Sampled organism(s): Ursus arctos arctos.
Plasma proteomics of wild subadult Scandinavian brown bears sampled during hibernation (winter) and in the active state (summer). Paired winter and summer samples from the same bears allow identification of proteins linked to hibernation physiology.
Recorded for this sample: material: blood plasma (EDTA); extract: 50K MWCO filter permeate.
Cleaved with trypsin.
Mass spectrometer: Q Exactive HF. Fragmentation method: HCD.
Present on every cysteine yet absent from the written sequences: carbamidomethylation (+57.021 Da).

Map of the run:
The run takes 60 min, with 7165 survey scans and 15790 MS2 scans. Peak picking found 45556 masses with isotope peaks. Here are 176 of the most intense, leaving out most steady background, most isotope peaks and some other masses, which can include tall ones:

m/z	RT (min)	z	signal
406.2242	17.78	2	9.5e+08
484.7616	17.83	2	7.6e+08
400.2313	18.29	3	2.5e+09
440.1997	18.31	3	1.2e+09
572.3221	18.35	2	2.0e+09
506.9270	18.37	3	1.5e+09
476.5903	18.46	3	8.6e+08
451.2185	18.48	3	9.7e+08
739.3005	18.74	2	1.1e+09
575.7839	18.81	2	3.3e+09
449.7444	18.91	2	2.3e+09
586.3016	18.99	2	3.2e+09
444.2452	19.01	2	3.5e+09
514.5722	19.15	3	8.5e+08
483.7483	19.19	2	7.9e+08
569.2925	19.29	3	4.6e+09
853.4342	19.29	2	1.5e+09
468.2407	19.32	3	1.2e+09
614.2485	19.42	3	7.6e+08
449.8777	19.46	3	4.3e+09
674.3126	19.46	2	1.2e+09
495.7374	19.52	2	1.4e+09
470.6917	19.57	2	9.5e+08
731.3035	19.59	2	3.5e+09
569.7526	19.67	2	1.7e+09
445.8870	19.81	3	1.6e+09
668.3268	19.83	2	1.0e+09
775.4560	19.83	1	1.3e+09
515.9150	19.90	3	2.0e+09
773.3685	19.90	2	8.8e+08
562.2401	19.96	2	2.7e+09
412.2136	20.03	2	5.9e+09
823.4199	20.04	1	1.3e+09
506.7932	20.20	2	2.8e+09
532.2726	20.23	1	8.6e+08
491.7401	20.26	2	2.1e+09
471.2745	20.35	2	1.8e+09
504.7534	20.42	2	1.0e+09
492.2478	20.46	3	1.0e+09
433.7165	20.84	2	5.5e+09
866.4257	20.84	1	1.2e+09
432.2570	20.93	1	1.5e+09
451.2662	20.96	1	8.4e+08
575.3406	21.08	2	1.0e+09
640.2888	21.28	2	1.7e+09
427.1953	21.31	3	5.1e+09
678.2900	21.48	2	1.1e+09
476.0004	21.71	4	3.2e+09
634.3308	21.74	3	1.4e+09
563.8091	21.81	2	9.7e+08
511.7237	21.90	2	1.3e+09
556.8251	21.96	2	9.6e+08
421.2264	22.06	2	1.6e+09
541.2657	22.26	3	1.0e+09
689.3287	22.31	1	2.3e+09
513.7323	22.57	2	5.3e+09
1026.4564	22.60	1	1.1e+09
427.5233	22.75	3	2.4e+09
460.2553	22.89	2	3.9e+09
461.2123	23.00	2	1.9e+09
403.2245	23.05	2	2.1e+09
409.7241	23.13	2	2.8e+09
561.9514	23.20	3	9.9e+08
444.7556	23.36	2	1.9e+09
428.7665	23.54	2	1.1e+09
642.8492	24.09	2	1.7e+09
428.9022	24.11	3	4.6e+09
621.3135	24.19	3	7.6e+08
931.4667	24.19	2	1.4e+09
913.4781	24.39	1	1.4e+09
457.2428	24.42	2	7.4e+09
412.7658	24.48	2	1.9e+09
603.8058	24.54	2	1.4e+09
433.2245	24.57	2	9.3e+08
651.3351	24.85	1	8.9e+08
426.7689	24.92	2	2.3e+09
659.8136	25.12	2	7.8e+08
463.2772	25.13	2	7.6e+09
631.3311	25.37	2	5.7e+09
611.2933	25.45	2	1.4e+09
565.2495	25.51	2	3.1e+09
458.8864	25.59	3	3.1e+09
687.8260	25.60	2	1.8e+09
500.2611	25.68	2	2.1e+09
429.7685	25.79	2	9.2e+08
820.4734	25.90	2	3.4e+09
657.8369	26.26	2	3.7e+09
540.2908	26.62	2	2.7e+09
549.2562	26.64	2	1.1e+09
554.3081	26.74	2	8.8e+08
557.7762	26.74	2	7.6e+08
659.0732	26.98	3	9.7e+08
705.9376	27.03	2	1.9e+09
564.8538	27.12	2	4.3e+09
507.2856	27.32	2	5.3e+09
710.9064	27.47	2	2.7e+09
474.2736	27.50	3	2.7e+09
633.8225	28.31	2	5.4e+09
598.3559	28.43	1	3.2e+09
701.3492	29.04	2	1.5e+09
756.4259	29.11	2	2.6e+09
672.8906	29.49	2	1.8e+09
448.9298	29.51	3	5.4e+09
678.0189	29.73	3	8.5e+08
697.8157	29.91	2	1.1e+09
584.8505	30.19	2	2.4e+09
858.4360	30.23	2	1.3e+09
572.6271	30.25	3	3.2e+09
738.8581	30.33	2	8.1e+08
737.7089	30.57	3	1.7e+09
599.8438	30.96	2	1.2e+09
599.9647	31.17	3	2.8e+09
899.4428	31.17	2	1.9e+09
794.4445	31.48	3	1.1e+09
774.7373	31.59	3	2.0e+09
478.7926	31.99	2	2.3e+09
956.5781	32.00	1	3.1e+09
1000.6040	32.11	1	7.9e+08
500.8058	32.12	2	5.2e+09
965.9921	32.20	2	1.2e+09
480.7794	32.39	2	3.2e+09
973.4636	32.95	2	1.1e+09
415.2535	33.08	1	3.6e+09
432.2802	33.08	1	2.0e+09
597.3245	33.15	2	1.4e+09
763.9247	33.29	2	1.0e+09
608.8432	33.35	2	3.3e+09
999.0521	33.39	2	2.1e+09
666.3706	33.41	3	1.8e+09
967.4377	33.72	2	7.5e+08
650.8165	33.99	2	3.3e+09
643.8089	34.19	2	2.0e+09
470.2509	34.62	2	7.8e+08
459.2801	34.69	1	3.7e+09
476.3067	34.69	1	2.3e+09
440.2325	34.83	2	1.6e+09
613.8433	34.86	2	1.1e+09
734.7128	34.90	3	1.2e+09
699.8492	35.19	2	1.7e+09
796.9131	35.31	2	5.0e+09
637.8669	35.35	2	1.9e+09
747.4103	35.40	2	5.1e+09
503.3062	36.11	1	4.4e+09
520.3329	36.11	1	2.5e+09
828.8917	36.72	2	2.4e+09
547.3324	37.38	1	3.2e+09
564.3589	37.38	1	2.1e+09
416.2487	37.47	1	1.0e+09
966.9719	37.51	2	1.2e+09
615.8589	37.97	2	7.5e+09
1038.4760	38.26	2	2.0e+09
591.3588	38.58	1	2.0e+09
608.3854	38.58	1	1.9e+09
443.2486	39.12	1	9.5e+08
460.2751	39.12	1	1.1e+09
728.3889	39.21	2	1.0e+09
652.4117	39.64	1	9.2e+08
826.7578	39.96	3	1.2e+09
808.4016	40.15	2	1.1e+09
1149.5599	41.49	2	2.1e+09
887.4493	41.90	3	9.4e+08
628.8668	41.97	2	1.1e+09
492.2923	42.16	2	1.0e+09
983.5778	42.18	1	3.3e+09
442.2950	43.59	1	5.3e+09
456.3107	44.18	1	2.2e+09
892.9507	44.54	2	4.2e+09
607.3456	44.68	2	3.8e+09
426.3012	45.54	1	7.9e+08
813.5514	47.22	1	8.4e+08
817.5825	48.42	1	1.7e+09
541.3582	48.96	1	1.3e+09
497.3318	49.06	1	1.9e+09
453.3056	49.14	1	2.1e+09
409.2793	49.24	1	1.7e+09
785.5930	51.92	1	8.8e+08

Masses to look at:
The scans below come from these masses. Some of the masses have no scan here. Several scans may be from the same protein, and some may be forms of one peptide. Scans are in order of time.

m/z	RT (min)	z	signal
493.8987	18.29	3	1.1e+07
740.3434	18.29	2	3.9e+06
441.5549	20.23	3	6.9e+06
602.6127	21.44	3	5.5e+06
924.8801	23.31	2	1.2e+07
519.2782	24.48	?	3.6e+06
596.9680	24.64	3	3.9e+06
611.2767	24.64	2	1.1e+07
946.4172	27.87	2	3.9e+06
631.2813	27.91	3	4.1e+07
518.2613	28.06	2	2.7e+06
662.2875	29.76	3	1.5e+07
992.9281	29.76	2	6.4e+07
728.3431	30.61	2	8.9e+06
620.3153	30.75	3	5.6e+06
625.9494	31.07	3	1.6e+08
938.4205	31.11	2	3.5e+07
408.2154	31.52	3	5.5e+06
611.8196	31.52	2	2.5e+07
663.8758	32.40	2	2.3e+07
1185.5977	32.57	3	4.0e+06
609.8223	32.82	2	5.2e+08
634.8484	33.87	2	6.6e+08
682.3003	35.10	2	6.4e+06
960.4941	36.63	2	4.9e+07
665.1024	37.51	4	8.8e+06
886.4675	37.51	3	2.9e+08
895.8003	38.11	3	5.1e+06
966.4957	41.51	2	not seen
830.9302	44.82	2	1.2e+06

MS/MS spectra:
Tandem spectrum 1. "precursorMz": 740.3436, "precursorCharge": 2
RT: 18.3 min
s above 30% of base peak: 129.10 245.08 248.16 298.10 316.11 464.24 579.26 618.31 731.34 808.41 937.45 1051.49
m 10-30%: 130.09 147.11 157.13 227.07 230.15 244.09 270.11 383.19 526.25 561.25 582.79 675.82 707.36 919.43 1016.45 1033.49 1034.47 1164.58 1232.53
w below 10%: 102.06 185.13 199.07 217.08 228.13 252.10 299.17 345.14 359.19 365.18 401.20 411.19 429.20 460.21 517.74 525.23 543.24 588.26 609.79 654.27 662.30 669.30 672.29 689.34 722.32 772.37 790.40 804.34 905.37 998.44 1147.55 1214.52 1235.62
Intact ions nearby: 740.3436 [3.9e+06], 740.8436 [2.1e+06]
Proposed peptides:
1. EDALNETKDSETK, 99%
Protein: Clusterin (CLU, A0A8M1FGB0, Ursus maritimus)
Fragment annotation: a(1) = 102.06 | y(1)-H2O = 129.10 | y(1)-NH3 = 130.09 | y(1) = 147.11 | internal AL-CO = 157.13 | internal AL = 185.13 | a(2) = 217.08 | b(2)-H2O = 227.07 | internal LN = 228.13 | y(2)-H2O = 230.15 | internal NE = 244.09 | b(2) = 245.08 | y(2) = 248.16 | b(3)-H2O = 298.10 | internal ALN = 299.17 | b(3) = 316.11 | internal NET = 345.14 | y(3)-H2O = 359.19 | a(4) = 401.20 | b(4)-H2O = 411.19 | b(4) = 429.20 | y(4) = 464.24 | y(9)-NH3^2 = 517.74 | b(5)-H2O = 525.23 | y(9)^2 = 526.25 | b(5) = 543.24 | y(5)-H2O = 561.25 | y(5) = 579.26 | y(10)^2 = 582.79 | y(11)-NH3^2 = 609.79 | y(11)^2 = 618.31 | b(6)-H2O = 654.27 | b(6) = 672.29 | y(12)^2 = 675.82 | y(6)-H2O = 689.34 | y(6) = 707.36 | p-H2O^2 = 731.34 | y(7)-H2O = 790.40 | y(7) = 808.41 | y(8)-H2O = 919.43 | y(8) = 937.45 | b(9)-H2O = 998.44 | b(9) = 1016.45 | y(9)-H2O = 1033.49 | y(9)-NH3 = 1034.47 | y(9) = 1051.49 | y(10)-NH3 = 1147.55 | y(10) = 1164.58 | b(11)-H2O = 1214.52 | b(11) = 1232.53 | y(11) = 1235.62

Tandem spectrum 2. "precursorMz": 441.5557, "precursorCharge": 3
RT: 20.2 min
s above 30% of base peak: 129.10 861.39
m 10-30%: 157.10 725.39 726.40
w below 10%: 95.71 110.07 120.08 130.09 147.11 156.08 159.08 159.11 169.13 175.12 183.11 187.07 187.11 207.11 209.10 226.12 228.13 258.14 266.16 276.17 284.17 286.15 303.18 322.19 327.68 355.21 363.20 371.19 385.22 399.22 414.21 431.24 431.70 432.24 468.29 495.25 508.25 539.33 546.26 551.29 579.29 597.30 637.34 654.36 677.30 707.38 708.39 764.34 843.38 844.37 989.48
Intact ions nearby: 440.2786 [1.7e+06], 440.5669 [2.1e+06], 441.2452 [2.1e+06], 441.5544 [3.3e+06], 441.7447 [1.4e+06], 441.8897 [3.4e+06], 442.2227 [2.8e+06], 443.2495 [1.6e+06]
Proposed peptides:
1. VSFKPSMDQQR, 99%
Protein: Inter-alpha-trypsin inhibitor heavy chain H3 (ITIH3, A0A452RAY4, Ursus americanus)
Fragment annotation: imm. F = 120.08 | a(2) = 159.11 | y(1) = 175.12 | b(2) = 187.11 | y(2)-NH3 = 286.15 | y(2) = 303.18 | internal SFK = 363.20 | y(3)-NH3 = 414.21 | y(8)^2 = 495.25 | y(4) = 546.26 | y(5) = 677.30 | y(6) = 764.34 | y(7)-H2O = 843.38 | y(7)-NH3 = 844.37 | y(7) = 861.39 | y(8) = 989.48

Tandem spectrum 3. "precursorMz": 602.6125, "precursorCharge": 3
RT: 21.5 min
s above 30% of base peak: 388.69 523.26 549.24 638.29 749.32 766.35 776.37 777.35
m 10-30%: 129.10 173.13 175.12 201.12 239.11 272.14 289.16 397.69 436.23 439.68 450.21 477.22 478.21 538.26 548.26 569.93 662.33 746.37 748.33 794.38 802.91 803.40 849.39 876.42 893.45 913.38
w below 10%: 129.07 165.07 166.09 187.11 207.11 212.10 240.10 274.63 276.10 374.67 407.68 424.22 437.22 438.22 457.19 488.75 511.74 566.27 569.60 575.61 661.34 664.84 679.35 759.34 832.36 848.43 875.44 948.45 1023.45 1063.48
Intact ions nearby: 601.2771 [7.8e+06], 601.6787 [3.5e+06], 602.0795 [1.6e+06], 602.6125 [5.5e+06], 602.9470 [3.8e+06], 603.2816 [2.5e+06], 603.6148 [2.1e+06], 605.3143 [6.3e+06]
Proposed peptides:
1. QQTHALDVM(+15.99)QDSFNR, 99%
Protein: Clusterin (CLU, A0A8M1FGB0, Ursus maritimus)
Fragment annotation: y(1) = 175.12 | b(2)-H2O = 239.11 | b(2)-NH3 = 240.10 | y(2)-NH3 = 272.14 | b(5)-H2O^2 = 274.63 | internal M(+15.99)Q = 276.10 | y(2) = 289.16 | y(6)-H2O^2 = 374.67 | b(7)-H2O^2 = 388.69 | b(7)^2 = 397.69 | y(3) = 436.23 | internal HALD = 437.22 | b(8)-H2O^2 = 438.22 | y(7)^2 = 457.19 | b(4)-H2O = 477.22 | b(4)-NH3 = 478.21 | b(9)-H2O^2 = 511.74 | y(4) = 523.26 | b(5)-H2O = 548.26 | b(5)-NH3 = 549.24 | b(5) = 566.27 | y(5) = 638.29 | b(6)-H2O = 661.34 | b(6)-NH3 = 662.33 | b(6) = 679.35 | y(6)-H2O = 748.33 | y(6)-NH3 = 749.32 | b(13)^2 = 759.34 | y(6) = 766.35 | b(7)-H2O = 776.37 | b(7)-NH3 = 777.35 | b(7) = 794.38 | y(7)-CH4SO = 849.39 | b(8)-H2O = 875.44 | b(8)-NH3 = 876.42 | b(8) = 893.45 | y(7) = 913.38 | y(8)-CH4SO = 948.45 | b(9)-NH3 = 1023.45 | y(9)-CH4SO = 1063.48

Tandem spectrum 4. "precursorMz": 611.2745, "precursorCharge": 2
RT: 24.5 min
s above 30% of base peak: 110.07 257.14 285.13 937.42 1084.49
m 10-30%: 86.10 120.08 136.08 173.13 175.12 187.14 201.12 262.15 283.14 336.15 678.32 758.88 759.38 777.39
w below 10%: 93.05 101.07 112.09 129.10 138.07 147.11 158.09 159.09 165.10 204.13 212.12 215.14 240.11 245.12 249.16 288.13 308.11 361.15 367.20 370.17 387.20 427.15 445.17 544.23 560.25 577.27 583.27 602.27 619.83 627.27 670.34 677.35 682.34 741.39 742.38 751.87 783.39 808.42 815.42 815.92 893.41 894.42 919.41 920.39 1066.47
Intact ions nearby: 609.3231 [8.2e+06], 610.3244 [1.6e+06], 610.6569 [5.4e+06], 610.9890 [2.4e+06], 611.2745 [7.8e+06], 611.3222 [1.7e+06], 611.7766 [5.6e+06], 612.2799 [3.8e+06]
Proposed peptides:
1. HFCVTWESR, 99%
Protein: Pentraxin family member (CRP, A0A452R8V7, Ursus americanus)
Fragment annotation: imm. H = 110.07 | imm. R-NH3 = 112.09 | imm. F = 120.08 | y(1)-NH3 = 158.09 | imm. W = 159.09 | internal VT-CO = 173.13 | y(1) = 175.12 | internal VT = 201.12 | y(2)-NH3 = 245.12 | a(2) = 257.14 | y(2) = 262.15 | b(2) = 285.13 | internal TW = 288.13 | internal FC = 308.11 | internal CVT = 361.15 | b(3)-H2O = 427.15 | b(3) = 445.17 | b(4) = 544.23 | y(4)-NH3 = 560.25 | y(4) = 577.27 | p-H2O^2 = 602.27 | b(5)-H2O = 627.27 | y(5) = 678.32 | y(6)-H2O = 759.38 | y(6) = 777.39 | y(7)-H2O = 919.41 | y(7)-NH3 = 920.39 | y(7) = 937.42 | y(8)-H2O = 1066.47 | y(8) = 1084.49

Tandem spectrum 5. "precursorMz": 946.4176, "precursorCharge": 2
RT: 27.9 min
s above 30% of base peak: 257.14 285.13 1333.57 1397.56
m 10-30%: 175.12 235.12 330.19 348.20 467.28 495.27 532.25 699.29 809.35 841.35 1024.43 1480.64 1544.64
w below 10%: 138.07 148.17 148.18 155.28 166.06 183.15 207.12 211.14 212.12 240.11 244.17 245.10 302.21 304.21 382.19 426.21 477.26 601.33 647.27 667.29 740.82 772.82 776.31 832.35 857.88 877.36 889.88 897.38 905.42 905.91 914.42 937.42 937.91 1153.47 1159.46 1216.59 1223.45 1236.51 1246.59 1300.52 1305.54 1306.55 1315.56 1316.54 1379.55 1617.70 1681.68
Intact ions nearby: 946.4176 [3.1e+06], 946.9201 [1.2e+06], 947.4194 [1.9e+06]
Proposed peptides:
1. LPHFPM(+15.99)EFTEDNQDR, 99%
Protein: Clusterin (CLU, A0A8M1FGB0, Ursus maritimus)
Fragment annotation: y(1) = 175.12 | a(2) = 183.15 | internal PH-CO = 207.12 | b(2) = 211.14 | internal PH = 235.12 | internal PM(+15.99) = 245.10 | internal HF-CO = 257.14 | internal HF = 285.13 | b(3)-H2O = 330.19 | b(3) = 348.20 | internal PHF = 382.19 | a(4) = 467.28 | b(4)-H2O = 477.26 | b(4) = 495.27 | y(4) = 532.25 | y(5) = 647.27 | y(11)-CH4SO^2 = 667.29 | y(11)^2 = 699.29 | y(12)-CH4SO^2 = 740.82 | y(12)^2 = 772.82 | y(6) = 776.31 | y(13)-CH4SO^2 = 809.35 | y(13)-H2O^2 = 832.35 | y(13)^2 = 841.35 | y(14)-CH4SO^2 = 857.88 | y(7) = 877.36 | y(14)^2 = 889.88 | p-CH4SO^2 = 914.42 | p-NH3^2 = 937.91 | y(8) = 1024.43 | y(9) = 1153.47 | y(10)-CH4SO = 1236.51 | y(10) = 1300.52 | y(11)-CH4SO = 1333.57 | y(11)-H2O = 1379.55 | y(11) = 1397.56 | y(12)-CH4SO = 1480.64 | y(12) = 1544.64 | y(13)-CH4SO = 1617.70 | y(13) = 1681.68

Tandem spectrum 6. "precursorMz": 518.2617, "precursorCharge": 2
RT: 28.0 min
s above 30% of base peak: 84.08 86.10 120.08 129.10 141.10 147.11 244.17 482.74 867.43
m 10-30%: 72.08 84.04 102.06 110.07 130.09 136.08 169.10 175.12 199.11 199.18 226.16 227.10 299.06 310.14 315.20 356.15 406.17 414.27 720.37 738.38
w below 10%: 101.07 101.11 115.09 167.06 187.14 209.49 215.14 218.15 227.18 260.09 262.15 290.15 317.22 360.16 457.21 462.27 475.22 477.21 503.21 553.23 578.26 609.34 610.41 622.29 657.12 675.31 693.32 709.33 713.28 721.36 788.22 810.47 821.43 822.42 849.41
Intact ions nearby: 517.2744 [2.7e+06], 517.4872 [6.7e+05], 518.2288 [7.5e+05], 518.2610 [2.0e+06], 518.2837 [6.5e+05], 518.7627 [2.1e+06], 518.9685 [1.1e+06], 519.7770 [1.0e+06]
Proposed peptides:
1. APET(+27.99)FFAPK, 90%
Protein: Pentraxin family member (CRP, A0A452R8V7, Ursus americanus)
Fragment annotation: imm. E-H2O = 84.04 | imm. K-NH3 = 84.08 | imm. K = 101.11 | imm. E = 102.06 | imm. F = 120.08 | y(1)-H2O = 129.10 | y(1)-NH3 = 130.09 | a(2) = 141.10 | y(1) = 147.11 | b(2) = 169.10 | internal PE-CO = 199.11 | y(2)-H2O = 226.16 | internal PE = 227.10 | y(2) = 244.17 | y(3) = 315.20 | internal PET(+27.99) = 356.15 | y(4) = 462.27 | y(8)^2 = 482.74 | internal PET(+27.99)F = 503.21 | internal ET(+27.99)FF = 553.23 | y(5) = 609.34 | y(6)-H2O = 720.37 | y(6) = 738.38 | y(7)-H2O = 849.41 | y(7) = 867.43

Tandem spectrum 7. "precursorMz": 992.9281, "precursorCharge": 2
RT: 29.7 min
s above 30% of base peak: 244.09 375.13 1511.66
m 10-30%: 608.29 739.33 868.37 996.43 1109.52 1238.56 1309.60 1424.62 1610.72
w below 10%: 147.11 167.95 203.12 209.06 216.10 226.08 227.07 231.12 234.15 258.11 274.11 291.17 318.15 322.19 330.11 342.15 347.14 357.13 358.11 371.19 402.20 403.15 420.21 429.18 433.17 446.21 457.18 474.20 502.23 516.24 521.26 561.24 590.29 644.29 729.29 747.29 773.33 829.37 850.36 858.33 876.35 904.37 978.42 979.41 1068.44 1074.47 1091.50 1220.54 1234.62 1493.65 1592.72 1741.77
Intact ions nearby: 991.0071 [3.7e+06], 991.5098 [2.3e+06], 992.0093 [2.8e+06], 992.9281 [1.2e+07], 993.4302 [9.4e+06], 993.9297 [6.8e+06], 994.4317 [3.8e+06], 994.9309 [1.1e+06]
Proposed peptides:
1. DQMVSDAELQEMSTEGSK, 99%
Protein: Clusterin (CLU, A0A8M1FGB0, Ursus maritimus)
Fragment annotation: y(1) = 147.11 | internal MV-CO = 203.12 | a(2) = 216.10 | b(2)-H2O = 226.08 | b(2)-NH3 = 227.07 | internal MV = 231.12 | y(2) = 234.15 | b(2) = 244.09 | internal QE = 258.11 | internal SDA = 274.11 | y(3) = 291.17 | internal MVS = 318.15 | a(3) = 347.14 | b(3)-H2O = 357.13 | b(3)-NH3 = 358.11 | internal ELQ = 371.19 | b(3) = 375.13 | y(4)-H2O = 402.20 | internal SDAE = 403.15 | y(4) = 420.21 | internal MVSD = 433.17 | a(4) = 446.21 | b(4)-NH3 = 457.18 | b(4) = 474.20 | y(5) = 521.26 | b(5) = 561.24 | y(6) = 608.29 | b(7)-H2O = 729.29 | y(7) = 739.33 | b(7) = 747.29 | y(8)-H2O = 850.36 | b(8)-H2O = 858.33 | y(8) = 868.37 | b(8) = 876.35 | y(9)-H2O = 978.42 | y(9)-NH3 = 979.41 | y(9) = 996.43 | y(10)-H2O = 1091.50 | y(10) = 1109.52 | y(11)-H2O = 1220.54 | y(11) = 1238.56 | y(12) = 1309.60 | y(13) = 1424.62 | y(14)-H2O = 1493.65 | y(14) = 1511.66 | y(15)-H2O = 1592.72 | y(15) = 1610.72 | y(16) = 1741.77

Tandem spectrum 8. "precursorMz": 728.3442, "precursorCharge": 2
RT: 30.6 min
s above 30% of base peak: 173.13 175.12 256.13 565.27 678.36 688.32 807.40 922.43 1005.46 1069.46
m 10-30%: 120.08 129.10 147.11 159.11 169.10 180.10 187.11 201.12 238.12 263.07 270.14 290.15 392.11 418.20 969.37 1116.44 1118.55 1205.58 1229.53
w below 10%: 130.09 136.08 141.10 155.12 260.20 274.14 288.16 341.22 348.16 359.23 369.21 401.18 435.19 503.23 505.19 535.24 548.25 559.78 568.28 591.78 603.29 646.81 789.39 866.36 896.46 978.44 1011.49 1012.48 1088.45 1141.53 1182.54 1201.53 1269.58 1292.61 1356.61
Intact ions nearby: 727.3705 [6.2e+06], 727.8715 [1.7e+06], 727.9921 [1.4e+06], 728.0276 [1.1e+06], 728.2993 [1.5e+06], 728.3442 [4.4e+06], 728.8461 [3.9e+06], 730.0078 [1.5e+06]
Proposed peptides:
1. VSSIM(+15.99)DELFQDR, 99%
Protein: Clusterin (CLU, A0A8M1FGB0, Ursus maritimus)
Fragment annotation: imm. F = 120.08 | a(2) = 159.11 | b(2)-H2O = 169.10 | internal SI-CO = 173.13 | y(1) = 175.12 | b(2) = 187.11 | internal SI = 201.12 | b(3)-H2O = 256.13 | internal M(+15.99)D = 263.07 | internal SSI-H2O = 270.14 | b(3) = 274.14 | internal SSI = 288.16 | y(2) = 290.15 | internal SIM(+15.99) = 348.16 | b(4)-H2O = 369.21 | internal M(+15.99)DE = 392.11 | y(3)-NH3 = 401.18 | y(3) = 418.20 | internal SSIM(+15.99) = 435.19 | y(8)-CH4SO^2 = 503.23 | y(8)^2 = 535.24 | y(4)-NH3 = 548.25 | y(9)-CH4SO^2 = 559.78 | y(4) = 565.27 | y(9)^2 = 591.78 | y(5) = 678.36 | y(6)-H2O = 789.39 | y(6) = 807.40 | y(7) = 922.43 | y(8)-CH4SO = 1005.46 | y(8) = 1069.46 | y(9)-CH4SO = 1118.55 | y(9) = 1182.54 | y(10)-CH4SO = 1205.58 | y(10) = 1269.58 | y(11)-CH4SO = 1292.61 | y(11) = 1356.61

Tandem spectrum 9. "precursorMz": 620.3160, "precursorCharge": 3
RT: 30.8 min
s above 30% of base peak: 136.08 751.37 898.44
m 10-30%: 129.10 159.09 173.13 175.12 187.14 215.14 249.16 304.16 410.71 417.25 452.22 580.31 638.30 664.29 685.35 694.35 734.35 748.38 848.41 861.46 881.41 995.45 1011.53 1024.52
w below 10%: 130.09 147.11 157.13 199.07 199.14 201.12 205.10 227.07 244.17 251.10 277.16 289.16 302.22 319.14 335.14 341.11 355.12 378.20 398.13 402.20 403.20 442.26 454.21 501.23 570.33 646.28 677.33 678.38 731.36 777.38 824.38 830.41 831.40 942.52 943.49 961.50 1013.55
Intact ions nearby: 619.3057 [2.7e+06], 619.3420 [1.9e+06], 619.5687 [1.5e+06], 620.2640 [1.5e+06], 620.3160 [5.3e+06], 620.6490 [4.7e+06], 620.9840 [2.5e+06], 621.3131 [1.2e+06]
Proposed peptides:
1. ALKEQDYIFGNYIER, 99%
Protein: Inter-alpha-trypsin inhibitor heavy chain H3 (ITIH3, A0A452RAY4, Ursus americanus)
Fragment annotation: imm. Y = 136.08 | a(2) = 157.13 | y(1) = 175.12 | internal FG = 205.10 | b(5)-NH3^2 = 277.16 | y(2) = 304.16 | internal FGN = 319.14 | internal GNY = 335.14 | y(3) = 417.25 | b(4) = 442.26 | internal KEQD = 501.23 | b(5) = 570.33 | y(4) = 580.31 | y(5)-NH3 = 677.33 | b(6) = 685.35 | y(5) = 694.35 | y(6)-NH3 = 734.35 | y(6) = 751.37 | b(7)-H2O = 830.41 | b(7) = 848.41 | y(7)-NH3 = 881.41 | y(7) = 898.44 | b(8)-H2O = 943.49 | b(8) = 961.50 | y(8) = 1011.53
Looks chimeric with: EDGGGWWYNR (2+, m/z 620.26): y(2) = 289.16 | y(3) = 452.22 | y(4) = 638.30 | y(5) = 824.38 | y(8) = 995.45

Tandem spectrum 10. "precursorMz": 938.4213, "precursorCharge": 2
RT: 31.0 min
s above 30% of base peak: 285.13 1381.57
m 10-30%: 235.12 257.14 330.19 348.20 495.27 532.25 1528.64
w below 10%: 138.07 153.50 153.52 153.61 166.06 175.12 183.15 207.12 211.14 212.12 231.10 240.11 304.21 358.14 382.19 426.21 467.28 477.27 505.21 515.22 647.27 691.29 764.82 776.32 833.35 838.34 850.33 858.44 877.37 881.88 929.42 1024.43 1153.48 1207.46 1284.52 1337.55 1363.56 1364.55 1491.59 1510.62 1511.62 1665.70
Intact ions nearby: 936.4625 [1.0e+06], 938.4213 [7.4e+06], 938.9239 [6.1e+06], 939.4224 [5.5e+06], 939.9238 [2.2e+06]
Relative to scan 5, this peptide measures about 15.99 Da lighter. Recurring here: that scan's b(4), y(1), y(4), y(5), y(6), y(7), y(8) and y(9). Moved by the same mass, divided by the ion's charge: scan 5's y(10) to 1284.52, y(11) to 1381.57, y(11)^2 to 691.29, y(12) to 1528.64, y(12)^2 to 764.82.
Proposed peptides:
1. LPHFPMEFTEDNQDR, 99%
Protein: Clusterin (CLU, A0A8M1FGB0, Ursus maritimus)
Fragment annotation: y(1) = 175.12 | a(2) = 183.15 | internal PH-CO = 207.12 | b(2) = 211.14 | internal TE = 231.10 | internal PH = 235.12 | internal HF-CO = 257.14 | internal HF = 285.13 | b(3)-H2O = 330.19 | b(3) = 348.20 | internal PME = 358.14 | internal PHF = 382.19 | a(4) = 467.28 | b(4) = 495.27 | internal FPME = 505.21 | y(4)-NH3 = 515.22 | y(4) = 532.25 | y(5) = 647.27 | y(11)^2 = 691.29 | y(12)^2 = 764.82 | y(6) = 776.32 | y(13)^2 = 833.35 | y(7) = 877.37 | y(14)^2 = 881.88 | p-H2O^2 = 929.42 | y(8) = 1024.43 | y(9) = 1153.48 | y(10) = 1284.52 | y(11)-H2O = 1363.56 | y(11)-NH3 = 1364.55 | y(11) = 1381.57 | y(12)-H2O = 1510.62 | y(12)-NH3 = 1511.62 | y(12) = 1528.64 | y(13) = 1665.70

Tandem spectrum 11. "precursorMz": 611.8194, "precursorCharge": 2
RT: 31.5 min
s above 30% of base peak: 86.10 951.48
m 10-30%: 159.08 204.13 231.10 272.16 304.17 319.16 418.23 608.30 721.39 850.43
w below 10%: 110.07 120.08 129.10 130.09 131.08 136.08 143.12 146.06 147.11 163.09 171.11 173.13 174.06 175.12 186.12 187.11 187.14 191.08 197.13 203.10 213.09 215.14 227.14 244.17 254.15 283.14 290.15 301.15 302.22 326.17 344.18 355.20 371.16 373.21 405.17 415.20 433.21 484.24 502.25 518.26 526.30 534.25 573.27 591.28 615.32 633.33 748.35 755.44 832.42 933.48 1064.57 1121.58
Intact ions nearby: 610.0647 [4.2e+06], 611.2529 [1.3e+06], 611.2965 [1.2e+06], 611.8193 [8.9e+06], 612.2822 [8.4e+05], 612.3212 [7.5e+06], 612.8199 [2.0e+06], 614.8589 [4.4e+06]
Proposed peptides:
1. TGITELW(+3.99)VDGK, 90%
Protein: Pentraxin family member (CRP, A0A452R8V7, Ursus americanus)
Fragment annotation: imm. L/I = 86.10 | y(1)-H2O = 129.10 | y(1)-NH3 = 130.09 | a(2) = 131.08 | internal GI-CO = 143.12 | y(1) = 147.11 | b(2) = 159.08 | internal GI = 171.11 | y(2)-H2O = 186.12 | y(2)-NH3 = 187.11 | internal IT-CO = 187.14 | internal IT-H2O = 197.13 | internal TE-CO = 203.10 | y(2) = 204.13 | internal TE-H2O = 213.09 | internal IT = 215.14 | internal TE = 231.10 | a(3) = 244.17 | b(3)-H2O = 254.15 | b(3) = 272.16 | internal W(+3.99)V = 290.15 | y(3)-H2O = 301.15 | internal LW(+3.99) = 304.17 | y(3) = 319.16 | internal ITE-H2O = 326.17 | internal ITE = 344.18 | b(4)-H2O = 355.20 | b(4) = 373.21 | internal W(+3.99)VD = 405.17 | internal ELW(+3.99)-H2O = 415.20 | y(4) = 418.23 | internal ELW(+3.99) = 433.21 | b(5)-H2O = 484.24 | b(5) = 502.25 | internal LW(+3.99)VD = 518.26 | internal TELW(+3.99) = 534.25 | y(5)-NH3 = 591.28 | y(5) = 608.30 | y(6) = 721.39 | y(7)-H2O = 832.42 | y(7) = 850.43 | y(8)-H2O = 933.48 | y(8) = 951.48 | y(9) = 1064.57 | y(10) = 1121.58

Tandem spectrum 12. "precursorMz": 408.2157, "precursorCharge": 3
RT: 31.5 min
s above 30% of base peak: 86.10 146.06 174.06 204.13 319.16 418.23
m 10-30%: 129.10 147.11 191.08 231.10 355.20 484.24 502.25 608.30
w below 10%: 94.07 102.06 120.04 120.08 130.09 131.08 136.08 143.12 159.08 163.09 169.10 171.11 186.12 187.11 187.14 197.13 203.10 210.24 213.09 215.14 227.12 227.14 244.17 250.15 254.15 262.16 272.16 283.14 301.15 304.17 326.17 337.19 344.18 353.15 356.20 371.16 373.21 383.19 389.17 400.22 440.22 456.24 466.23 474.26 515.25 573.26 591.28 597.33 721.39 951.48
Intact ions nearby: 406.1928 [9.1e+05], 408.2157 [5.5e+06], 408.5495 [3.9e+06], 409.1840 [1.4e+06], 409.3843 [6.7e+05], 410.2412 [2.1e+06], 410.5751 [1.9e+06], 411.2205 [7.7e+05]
The same neutral mass as scan 11, in a different charge state and at about the same time. Recurring here: scan 11's b(5), y(1), y(2), y(3), y(4), y(5), y(6) and y(8).
Proposed peptides:
1. TGITELW(+3.99)VDGK, 90%
Protein: Pentraxin family member (CRP, A0A452R8V7, Ursus americanus)
Fragment annotation: imm. L/I = 86.10 | imm. E = 102.06 | y(1)-H2O = 129.10 | y(1)-NH3 = 130.09 | a(2) = 131.08 | internal GI-CO = 143.12 | y(1) = 147.11 | b(2) = 159.08 | internal GI = 171.11 | y(2)-H2O = 186.12 | y(2)-NH3 = 187.11 | internal IT-CO = 187.14 | internal IT-H2O = 197.13 | internal TE-CO = 203.10 | y(2) = 204.13 | internal TE-H2O = 213.09 | internal IT = 215.14 | internal TE = 231.10 | a(3) = 244.17 | b(3)-H2O = 254.15 | b(3) = 272.16 | y(3)-H2O = 301.15 | internal LW(+3.99) = 304.17 | y(3) = 319.16 | internal ITE-H2O = 326.17 | internal ITE = 344.18 | b(4)-H2O = 355.20 | b(4) = 373.21 | y(4)-H2O = 400.22 | y(4) = 418.23 | a(5) = 474.26 | b(5)-H2O = 484.24 | b(5) = 502.25 | y(5)-NH3 = 591.28 | b(6)-H2O = 597.33 | y(5) = 608.30 | y(6) = 721.39 | y(8) = 951.48

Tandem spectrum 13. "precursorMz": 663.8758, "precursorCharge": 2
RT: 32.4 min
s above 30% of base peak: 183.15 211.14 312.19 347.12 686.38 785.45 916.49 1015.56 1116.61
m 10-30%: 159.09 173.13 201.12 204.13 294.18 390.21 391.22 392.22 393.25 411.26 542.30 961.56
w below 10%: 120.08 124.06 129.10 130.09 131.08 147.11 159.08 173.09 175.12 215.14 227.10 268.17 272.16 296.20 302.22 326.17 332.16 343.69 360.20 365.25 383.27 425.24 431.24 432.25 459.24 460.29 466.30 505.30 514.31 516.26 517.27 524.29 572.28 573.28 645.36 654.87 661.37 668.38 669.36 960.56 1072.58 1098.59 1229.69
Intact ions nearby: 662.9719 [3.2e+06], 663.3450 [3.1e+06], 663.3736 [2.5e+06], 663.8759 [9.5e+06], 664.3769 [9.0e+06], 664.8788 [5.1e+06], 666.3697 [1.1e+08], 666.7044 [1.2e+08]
Proposed peptides:
1. PITVMVPEVVSR, 99%
Protein: Clusterin (CLU, A0A8M1FGB0, Ursus maritimus)
Fragment annotation: internal TV-CO = 173.13 | y(1) = 175.12 | a(2) = 183.15 | internal TV = 201.12 | b(2) = 211.14 | internal IT = 215.14 | internal PE = 227.10 | b(3)-H2O = 294.18 | b(3) = 312.19 | internal VPE = 326.17 | internal TVM = 332.16 | y(6)^2 = 343.69 | a(4) = 383.27 | b(4)-H2O = 393.25 | b(4) = 411.26 | internal VPEV = 425.24 | y(4) = 460.29 | a(5) = 514.31 | b(5)-H2O = 524.29 | b(5) = 542.30 | p-H2O^2 = 654.87 | y(6)-H2O = 668.38 | y(6)-NH3 = 669.36 | y(6) = 686.38 | y(7) = 785.45 | y(8) = 916.49 | y(9) = 1015.56 | y(10)-H2O = 1098.59 | y(10) = 1116.61 | y(11) = 1229.69

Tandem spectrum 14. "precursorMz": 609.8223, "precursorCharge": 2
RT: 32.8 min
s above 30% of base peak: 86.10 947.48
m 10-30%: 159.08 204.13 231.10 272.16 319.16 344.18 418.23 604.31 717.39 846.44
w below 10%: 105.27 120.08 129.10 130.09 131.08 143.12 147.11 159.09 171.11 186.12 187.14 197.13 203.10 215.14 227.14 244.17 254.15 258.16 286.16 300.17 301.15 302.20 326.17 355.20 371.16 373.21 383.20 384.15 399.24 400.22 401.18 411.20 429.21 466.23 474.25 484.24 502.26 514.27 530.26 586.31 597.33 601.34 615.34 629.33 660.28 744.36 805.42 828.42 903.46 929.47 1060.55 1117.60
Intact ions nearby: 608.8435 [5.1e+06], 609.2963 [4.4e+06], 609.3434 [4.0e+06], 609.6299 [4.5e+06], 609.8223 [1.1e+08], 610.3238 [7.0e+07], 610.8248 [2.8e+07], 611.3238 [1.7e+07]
Relative to scan 11, this peptide measures about 3.99 Da lighter. Shared peaks include scan 11's b(2), b(3), b(4), y(1), y(2), y(3) and y(4). Moved by the same mass: that scan's y(5) to 604.31, y(6) to 717.39, y(7) to 846.44, y(8) to 947.48, y(10) to 1117.60.
Proposed peptides:
1. TGITELWVDGK, 99%
Protein: Pentraxin family member (CRP, A0A452R8V7, Ursus americanus)
Fragment annotation: imm. L/I = 86.10 | y(1)-H2O = 129.10 | y(1)-NH3 = 130.09 | a(2) = 131.08 | internal GI-CO = 143.12 | y(1) = 147.11 | b(2) = 159.08 | imm. W = 159.09 | internal GI = 171.11 | y(2)-H2O = 186.12 | internal IT-CO = 187.14 | internal IT-H2O = 197.13 | internal TE-CO = 203.10 | y(2) = 204.13 | internal IT = 215.14 | internal TE = 231.10 | a(3) = 244.17 | b(3)-H2O = 254.15 | internal WV-CO = 258.16 | b(3) = 272.16 | internal WV = 286.16 | internal LW = 300.17 | y(3)-H2O = 301.15 | y(3) = 319.16 | internal ITE-H2O = 326.17 | internal ITE = 344.18 | b(4)-H2O = 355.20 | b(4) = 373.21 | internal LWV = 399.24 | y(4)-H2O = 400.22 | internal WVD = 401.18 | internal ELW-H2O = 411.20 | y(4) = 418.23 | internal ELW = 429.21 | b(5)-H2O = 484.24 | internal TELW = 530.26 | b(6)-H2O = 597.33 | y(5) = 604.31 | b(6) = 615.34 | y(6) = 717.39 | y(7)-H2O = 828.42 | y(7) = 846.44 | y(8)-H2O = 929.47 | y(8) = 947.48 | y(10) = 1117.60

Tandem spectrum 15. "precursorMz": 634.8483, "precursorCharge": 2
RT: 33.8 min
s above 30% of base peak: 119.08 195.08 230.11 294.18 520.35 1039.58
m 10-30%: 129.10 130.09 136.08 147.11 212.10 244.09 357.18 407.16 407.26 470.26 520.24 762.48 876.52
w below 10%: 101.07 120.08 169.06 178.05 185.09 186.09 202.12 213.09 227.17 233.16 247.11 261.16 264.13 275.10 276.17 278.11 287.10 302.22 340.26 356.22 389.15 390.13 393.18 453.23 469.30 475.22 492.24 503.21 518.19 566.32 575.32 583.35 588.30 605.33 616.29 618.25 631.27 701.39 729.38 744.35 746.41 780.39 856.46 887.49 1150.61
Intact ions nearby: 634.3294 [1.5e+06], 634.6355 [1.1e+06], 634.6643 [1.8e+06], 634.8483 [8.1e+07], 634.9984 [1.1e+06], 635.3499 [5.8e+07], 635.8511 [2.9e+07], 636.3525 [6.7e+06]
Proposed peptides:
1. TQYNEILLFK, 99%
Protein: Pentraxin family member (CRP, A0A452R8V7, Ursus americanus)
Fragment annotation: imm. Q = 101.07 | imm. F = 120.08 | y(1)-H2O = 129.10 | y(1)-NH3 = 130.09 | imm. Y = 136.08 | y(1) = 147.11 | a(2) = 202.12 | b(2)-H2O = 212.10 | b(2)-NH3 = 213.09 | internal IL = 227.17 | b(2) = 230.11 | internal LF-CO = 233.16 | internal NE = 244.09 | internal LF = 261.16 | y(2)-H2O = 276.17 | internal YN = 278.11 | y(2) = 294.18 | internal ILL = 340.26 | internal EIL = 356.22 | internal NEI = 357.18 | internal YNE-H2O = 389.15 | b(3) = 393.18 | internal YNE = 407.16 | y(3) = 407.26 | internal EILL = 469.30 | internal NEIL = 470.26 | internal YNEI = 520.24 | y(4) = 520.35 | y(9)-H2O^2 = 575.32 | b(5)-H2O = 618.25 | y(6) = 762.48 | y(7) = 876.52 | y(8) = 1039.58 | y(9)-NH3 = 1150.61

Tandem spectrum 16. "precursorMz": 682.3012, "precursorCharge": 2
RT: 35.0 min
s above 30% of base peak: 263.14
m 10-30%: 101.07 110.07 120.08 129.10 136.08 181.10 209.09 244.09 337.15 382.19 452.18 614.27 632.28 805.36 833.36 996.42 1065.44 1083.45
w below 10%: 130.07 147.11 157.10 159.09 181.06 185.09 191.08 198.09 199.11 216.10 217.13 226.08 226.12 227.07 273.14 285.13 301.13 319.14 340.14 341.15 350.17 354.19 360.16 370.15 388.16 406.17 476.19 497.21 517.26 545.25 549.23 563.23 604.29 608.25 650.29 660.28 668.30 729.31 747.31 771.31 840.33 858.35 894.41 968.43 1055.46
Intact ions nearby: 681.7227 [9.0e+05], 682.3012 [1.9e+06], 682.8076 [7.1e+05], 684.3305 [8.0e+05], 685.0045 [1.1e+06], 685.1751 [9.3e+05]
Proposed peptides:
1. EPQDPFHYSPF, 85%
2. anything else, 15%
Protein: Clusterin (CLU, A0A8M1FGB0, Ursus maritimus)
Fragment annotation: imm. Q = 101.07 | imm. H = 110.07 | imm. F = 120.08 | imm. Y = 136.08 | internal SP-CO = 157.10 | internal SP = 185.09 | a(2) = 199.11 | b(2)-H2O = 209.09 | internal QD-CO = 216.10 | internal PQ = 226.12 | internal QD = 244.09 | y(2) = 263.14 | internal HY-CO = 273.14 | internal FH = 285.13 | internal HY = 301.13 | b(3)-H2O = 337.15 | internal PQD = 341.15 | y(3) = 350.17 | internal HYS-H2O = 370.15 | internal PFH = 382.19 | internal HYS = 388.16 | b(4)-H2O = 452.18 | internal DPFH = 497.21 | internal PFHY = 545.25 | b(5)-H2O = 549.23 | y(5)-H2O = 632.28 | y(5) = 650.29 | b(7)-H2O = 833.36 | y(7) = 894.41 | b(8)-H2O = 996.42 | b(9)-H2O = 1083.45

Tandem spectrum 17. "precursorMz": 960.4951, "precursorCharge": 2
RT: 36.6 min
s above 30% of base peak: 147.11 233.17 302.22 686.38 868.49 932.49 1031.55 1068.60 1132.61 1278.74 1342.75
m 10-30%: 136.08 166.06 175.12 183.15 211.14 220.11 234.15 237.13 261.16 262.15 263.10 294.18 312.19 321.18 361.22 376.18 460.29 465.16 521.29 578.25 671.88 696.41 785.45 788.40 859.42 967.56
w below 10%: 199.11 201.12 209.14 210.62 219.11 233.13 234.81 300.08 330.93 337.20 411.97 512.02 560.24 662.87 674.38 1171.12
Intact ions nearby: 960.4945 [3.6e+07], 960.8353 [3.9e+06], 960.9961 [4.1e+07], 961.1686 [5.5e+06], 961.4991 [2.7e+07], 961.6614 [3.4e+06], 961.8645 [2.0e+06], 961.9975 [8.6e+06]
Compared with scan 13, the neutral mass is about 593.24 Da heavier. Shared peaks include scan 13's y(1), y(4), y(6) and y(7).
Proposed peptides:
1. LFDSDPITVM(+15.99)VPEVVSR, 99%
Protein: Clusterin (CLU, A0A8M1FGB0, Ursus maritimus)
Fragment annotation: y(1) = 175.12 | internal PI-CO = 183.15 | internal TV = 201.12 | internal PI = 211.14 | a(2) = 233.17 | b(2) = 261.16 | y(2) = 262.15 | internal FD = 263.10 | internal PIT-H2O = 294.18 | internal PIT = 312.19 | y(3) = 361.22 | b(3) = 376.18 | y(4) = 460.29 | internal FDSD = 465.16 | b(5)-H2O = 560.24 | b(5) = 578.25 | y(12)-H2O^2 = 662.87 | y(12)^2 = 671.88 | y(6) = 686.38 | y(7) = 785.45 | y(8)-CH4SO = 868.49 | y(8) = 932.49 | y(9)-CH4SO = 967.56 | y(9) = 1031.55 | y(10)-CH4SO = 1068.60 | y(10) = 1132.61 | y(12)-CH4SO = 1278.74 | y(12) = 1342.75

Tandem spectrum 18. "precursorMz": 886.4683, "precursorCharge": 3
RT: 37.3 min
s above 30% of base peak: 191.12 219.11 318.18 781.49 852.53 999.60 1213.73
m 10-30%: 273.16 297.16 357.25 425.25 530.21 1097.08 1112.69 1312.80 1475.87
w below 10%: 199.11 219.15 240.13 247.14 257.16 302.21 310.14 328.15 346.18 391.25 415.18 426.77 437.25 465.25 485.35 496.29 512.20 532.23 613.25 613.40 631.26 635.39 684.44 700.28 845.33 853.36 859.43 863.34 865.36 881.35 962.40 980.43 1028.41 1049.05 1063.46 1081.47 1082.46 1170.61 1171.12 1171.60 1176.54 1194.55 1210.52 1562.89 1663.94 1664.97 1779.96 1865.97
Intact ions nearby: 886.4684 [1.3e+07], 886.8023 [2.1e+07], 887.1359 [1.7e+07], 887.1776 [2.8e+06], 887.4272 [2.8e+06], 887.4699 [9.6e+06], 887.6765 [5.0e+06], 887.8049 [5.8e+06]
Proposed peptides:
1. AFVFPTESDTSYVTLFAPAQKPLK, 99%
Protein: Pentraxin family member (CRP, A0A452R8V7, Ursus americanus)
Fragment annotation: a(2) = 191.12 | internal PT = 199.11 | b(2) = 219.11 | internal FV-CO = 219.15 | internal APA = 240.13 | internal FV = 247.14 | internal QK = 257.16 | internal PAQ = 297.16 | internal PTE-H2O = 310.14 | b(3) = 318.18 | internal PTE = 328.15 | internal FPT = 346.18 | y(3) = 357.25 | y(7)^2 = 391.25 | internal PAQK = 425.25 | y(8)^2 = 426.77 | a(4) = 437.25 | b(4) = 465.25 | y(4) = 485.35 | internal PTESD = 530.21 | y(5) = 613.40 | internal PTESDT = 631.26 | internal PAQKPL = 635.39 | y(6) = 684.44 | y(7) = 781.49 | y(8) = 852.53 | y(9) = 999.60 | y(20)^2 = 1097.08 | y(10) = 1112.69 | y(21)^2 = 1170.61 | y(21)^2 isotope = 1171.12 | y(11) = 1213.73 | y(12) = 1312.80 | y(13) = 1475.87 | y(14) = 1562.89 | y(15) = 1663.94

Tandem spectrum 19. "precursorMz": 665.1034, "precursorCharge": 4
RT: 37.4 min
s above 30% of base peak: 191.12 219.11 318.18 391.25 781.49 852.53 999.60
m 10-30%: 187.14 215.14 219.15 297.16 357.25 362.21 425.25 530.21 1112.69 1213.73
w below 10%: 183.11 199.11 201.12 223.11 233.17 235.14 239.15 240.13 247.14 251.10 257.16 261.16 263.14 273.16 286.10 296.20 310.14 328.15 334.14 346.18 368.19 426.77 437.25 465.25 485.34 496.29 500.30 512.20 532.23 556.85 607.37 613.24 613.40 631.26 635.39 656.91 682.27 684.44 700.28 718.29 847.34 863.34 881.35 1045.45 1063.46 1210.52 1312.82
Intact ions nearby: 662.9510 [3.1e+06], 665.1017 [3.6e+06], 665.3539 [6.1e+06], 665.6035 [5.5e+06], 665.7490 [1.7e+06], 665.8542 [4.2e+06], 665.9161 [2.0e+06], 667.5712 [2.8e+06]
The same neutral mass as scan 18, at another charge and at about the same time. Shared peaks include scan 18's y(6), y(7), y(7)^2, y(8), y(8)^2, y(9), y(10) and y(11).
Proposed peptides:
1. AFVFPTESDTSYVTLFAPAQKPLK, 99%
Protein: Pentraxin family member (CRP, A0A452R8V7, Ursus americanus)
Fragment annotation: internal VT-H2O = 183.11 | internal TL-CO = 187.14 | a(2) = 191.12 | internal PT = 199.11 | internal VT = 201.12 | internal TL = 215.14 | b(2) = 219.11 | internal FV-CO = 219.15 | internal SY-CO = 223.11 | internal LF-CO = 233.17 | internal YV-CO = 235.14 | internal APA = 240.13 | internal FV = 247.14 | internal SY = 251.10 | internal QK = 257.16 | internal LF = 261.16 | internal YV = 263.14 | internal PAQ = 297.16 | b(3) = 318.18 | internal FPT = 346.18 | y(3) = 357.25 | internal TLF = 362.21 | internal APAQ = 368.19 | y(7)^2 = 391.25 | internal PAQK = 425.25 | y(8)^2 = 426.77 | a(4) = 437.25 | b(4) = 465.25 | y(4) = 485.34 | y(9)^2 = 500.30 | internal PTESD = 530.21 | y(10)^2 = 556.85 | y(11)^2 = 607.37 | y(5) = 613.40 | internal PTESDT = 631.26 | internal PAQKPL = 635.39 | y(12)^2 = 656.91 | y(6) = 684.44 | y(7) = 781.49 | y(8) = 852.53 | y(9) = 999.60 | y(10) = 1112.69 | y(11) = 1213.73

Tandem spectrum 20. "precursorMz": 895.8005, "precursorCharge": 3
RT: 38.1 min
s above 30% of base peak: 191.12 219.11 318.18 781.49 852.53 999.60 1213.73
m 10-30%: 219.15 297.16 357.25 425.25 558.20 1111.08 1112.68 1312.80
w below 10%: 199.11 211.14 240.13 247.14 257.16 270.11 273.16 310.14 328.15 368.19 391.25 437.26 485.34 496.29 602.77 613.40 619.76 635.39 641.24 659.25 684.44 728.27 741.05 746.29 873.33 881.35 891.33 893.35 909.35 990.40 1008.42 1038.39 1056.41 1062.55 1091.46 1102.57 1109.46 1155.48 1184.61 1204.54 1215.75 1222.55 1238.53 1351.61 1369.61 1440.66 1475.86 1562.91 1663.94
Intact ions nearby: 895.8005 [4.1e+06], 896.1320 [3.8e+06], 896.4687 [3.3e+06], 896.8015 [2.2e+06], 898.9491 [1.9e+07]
Relative to scan 19, this peptide measures about 28.00 Da heavier. Recurring here: scan 19's y(5), y(6), y(7), y(7)^2, y(8), y(9), y(10) and y(11).
Proposed peptides:
1. AFVFPTES(+27.99)DTSYVTLFAPAQKPLK, 50%
2. AFVFPT(+27.99)ESDTSYVTLFAPAQKPLK, 30%
3. anything else, 20%
Protein: Pentraxin family member (CRP, A0A452R8V7, Ursus americanus), if the peptide is right
Fragment annotation, taking the likeliest candidate: a(2) = 191.12 | internal PT = 199.11 | internal PL = 211.14 | b(2) = 219.11 | internal FV-CO = 219.15 | internal APA = 240.13 | internal FV = 247.14 | internal QK = 257.16 | internal PAQ = 297.16 | internal PTE-H2O = 310.14 | b(3) = 318.18 | internal PTE = 328.15 | y(3) = 357.25 | internal APAQ = 368.19 | y(7)^2 = 391.25 | internal PAQK = 425.25 | y(4) = 485.34 | internal PTES(+27.99)D = 558.20 | y(5) = 613.40 | internal PAQKPL = 635.39 | internal PTES(+27.99)DT = 659.25 | y(6) = 684.44 | y(7) = 781.49 | y(8) = 852.53 | y(9) = 999.60 | y(19)^2 = 1062.55 | y(20)-NH3^2 = 1102.57 | y(20)^2 = 1111.08 | y(10) = 1112.68 | y(21)^2 = 1184.61 | y(11) = 1213.73 | y(12) = 1312.80 | y(13) = 1475.86 | y(14) = 1562.91 | y(15) = 1663.94

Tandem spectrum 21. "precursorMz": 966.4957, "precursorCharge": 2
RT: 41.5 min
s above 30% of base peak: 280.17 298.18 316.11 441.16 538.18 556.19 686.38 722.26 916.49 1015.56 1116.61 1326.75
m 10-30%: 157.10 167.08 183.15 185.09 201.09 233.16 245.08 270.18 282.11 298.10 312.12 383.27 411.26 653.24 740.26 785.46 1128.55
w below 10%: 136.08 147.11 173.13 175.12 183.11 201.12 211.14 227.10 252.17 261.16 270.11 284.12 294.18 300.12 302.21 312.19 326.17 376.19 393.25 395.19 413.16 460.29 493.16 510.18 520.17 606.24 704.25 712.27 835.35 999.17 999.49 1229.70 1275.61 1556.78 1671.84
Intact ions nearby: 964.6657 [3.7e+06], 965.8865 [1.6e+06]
Against scan 17, the neutral mass is about 12.00 Da heavier. The peaks in common include that scan's b(2), b(3), y(1), y(4), y(6) and y(7).
Proposed peptides:
1. LFDS(+27.99)DPITVMVPEVVSR, 90%
Protein: Clusterin (CLU, A0A8M1FGB0, Ursus maritimus)
Fragment annotation: y(1) = 175.12 | a(2) = 233.16 | b(2) = 261.16 | internal DPI = 326.17 | b(3) = 376.19 | internal PITV = 411.26 | y(4) = 460.29 | internal FDS(+27.99)D = 493.16 | b(5) = 606.24 | y(6) = 686.38 | y(7) = 785.46 | y(8) = 916.49 | y(9) = 1015.56 | y(10) = 1116.61 | y(11) = 1229.70 | y(12) = 1326.75 | y(15) = 1671.84

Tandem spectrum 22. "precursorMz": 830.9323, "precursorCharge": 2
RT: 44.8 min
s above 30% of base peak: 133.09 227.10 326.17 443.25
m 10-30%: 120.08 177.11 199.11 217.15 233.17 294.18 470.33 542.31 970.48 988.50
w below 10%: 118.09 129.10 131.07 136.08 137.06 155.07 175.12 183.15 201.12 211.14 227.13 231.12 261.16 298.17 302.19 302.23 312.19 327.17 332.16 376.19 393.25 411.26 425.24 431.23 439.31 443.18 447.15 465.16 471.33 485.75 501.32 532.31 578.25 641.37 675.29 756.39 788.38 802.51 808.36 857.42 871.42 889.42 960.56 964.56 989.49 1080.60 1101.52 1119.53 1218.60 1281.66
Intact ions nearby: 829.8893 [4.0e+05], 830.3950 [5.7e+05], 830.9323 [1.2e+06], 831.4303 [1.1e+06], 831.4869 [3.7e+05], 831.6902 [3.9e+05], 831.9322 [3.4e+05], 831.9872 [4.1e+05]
Relative to scan 17, the neutral mass is about 259.13 Da lighter. Shared peaks include scan 17's b(2), b(3) and b(5).
Proposed peptides:
1. LFDSDPITVMVPEVV, 99%
Protein: Clusterin (CLU, A0A8M1FGB0, Ursus maritimus)
Fragment annotation: y(1) = 118.09 | imm. F = 120.08 | y(2) = 217.15 | a(2) = 233.17 | b(2) = 261.16 | internal PIT-H2O = 294.18 | internal PIT = 312.19 | internal DPI = 326.17 | internal TVM = 332.16 | b(3) = 376.19 | internal PITV = 411.26 | y(4)-H2O = 425.24 | internal TVMV = 431.23 | y(4) = 443.25 | internal FDSD = 465.16 | b(5) = 578.25 | internal PITVMV = 641.37 | b(6) = 675.29 | b(7) = 788.38 | b(8)-H2O = 871.42 | b(8) = 889.42 | b(9)-H2O = 970.48 | b(9) = 988.50 | b(10)-H2O = 1101.52 | b(10) = 1119.53 | b(11) = 1218.60

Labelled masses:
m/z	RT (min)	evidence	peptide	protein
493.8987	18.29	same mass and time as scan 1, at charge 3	EDALNETKDSETK	CLU
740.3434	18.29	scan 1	EDALNETKDSETK	CLU
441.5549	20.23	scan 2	VSFKPSMDQQR	ITIH3
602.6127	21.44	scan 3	QQTHALDVM(+15.99)QDSFNR	CLU
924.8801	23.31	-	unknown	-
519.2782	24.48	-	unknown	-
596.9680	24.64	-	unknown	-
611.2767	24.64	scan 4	HFCVTWESR	CRP
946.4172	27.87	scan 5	LPHFPM(+15.99)EFTEDNQDR	CLU
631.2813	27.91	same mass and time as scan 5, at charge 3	LPHFPM(+15.99)EFTEDNQDR	CLU
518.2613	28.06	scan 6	APET(+27.99)FFAPK	CRP
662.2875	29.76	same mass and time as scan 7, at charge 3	DQMVSDAELQEMSTEGSK	CLU
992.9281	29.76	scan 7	DQMVSDAELQEMSTEGSK	CLU
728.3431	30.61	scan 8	VSSIM(+15.99)DELFQDR	CLU
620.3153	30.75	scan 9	ALKEQDYIFGNYIER	ITIH3
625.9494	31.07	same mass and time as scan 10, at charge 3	LPHFPMEFTEDNQDR	CLU
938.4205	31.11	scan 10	LPHFPMEFTEDNQDR	CLU
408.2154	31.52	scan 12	TGITELW(+3.99)VDGK	CRP
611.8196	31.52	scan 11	TGITELW(+3.99)VDGK	CRP
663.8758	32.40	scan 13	PITVMVPEVVSR	CLU
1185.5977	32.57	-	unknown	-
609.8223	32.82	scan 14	TGITELWVDGK	CRP
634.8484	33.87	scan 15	TQYNEILLFK	CRP
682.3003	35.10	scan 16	EPQDPFHYSPF	CLU
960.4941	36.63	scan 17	LFDSDPITVM(+15.99)VPEVVSR	CLU
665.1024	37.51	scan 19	AFVFPTESDTSYVTLFAPAQKPLK	CRP
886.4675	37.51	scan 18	AFVFPTESDTSYVTLFAPAQKPLK	CRP
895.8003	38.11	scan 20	AFVFPTES(+27.99)DTSYVTLFAPAQKPLK (uncertain)	CRP, if the peptide is right
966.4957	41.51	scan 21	LFDS(+27.99)DPITVMVPEVVSR	CLU
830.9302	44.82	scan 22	LFDSDPITVMVPEVV	CLU

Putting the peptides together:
- Scans 1, 3, 5, 7, 8, 10, 13, 16, 17, 21 and 22: 9 peptides of Clusterin (CLU, A0A8M1FGB0, Ursus maritimus). These scans cover residues 52-69, 111-123, 197-223, 228-238, 294-308 and 435-451 of its 475 residues.
- Scans 2 and 9: 2 peptides of Inter-alpha-trypsin inhibitor heavy chain H3 (ITIH3, A0A452RAY4, Ursus americanus). These scans cover residues 224-234 and 542-556 of its 886 residues.
- Scans 4, 6, 11, 12, 14, 15, 18 and 19: 5 peptides of Pentraxin family member (CRP, A0A452R8V7, Ursus americanus). These scans cover residues 27-50, 75-84 and 103-131 of its 223 residues. Scan 20 may belong here too.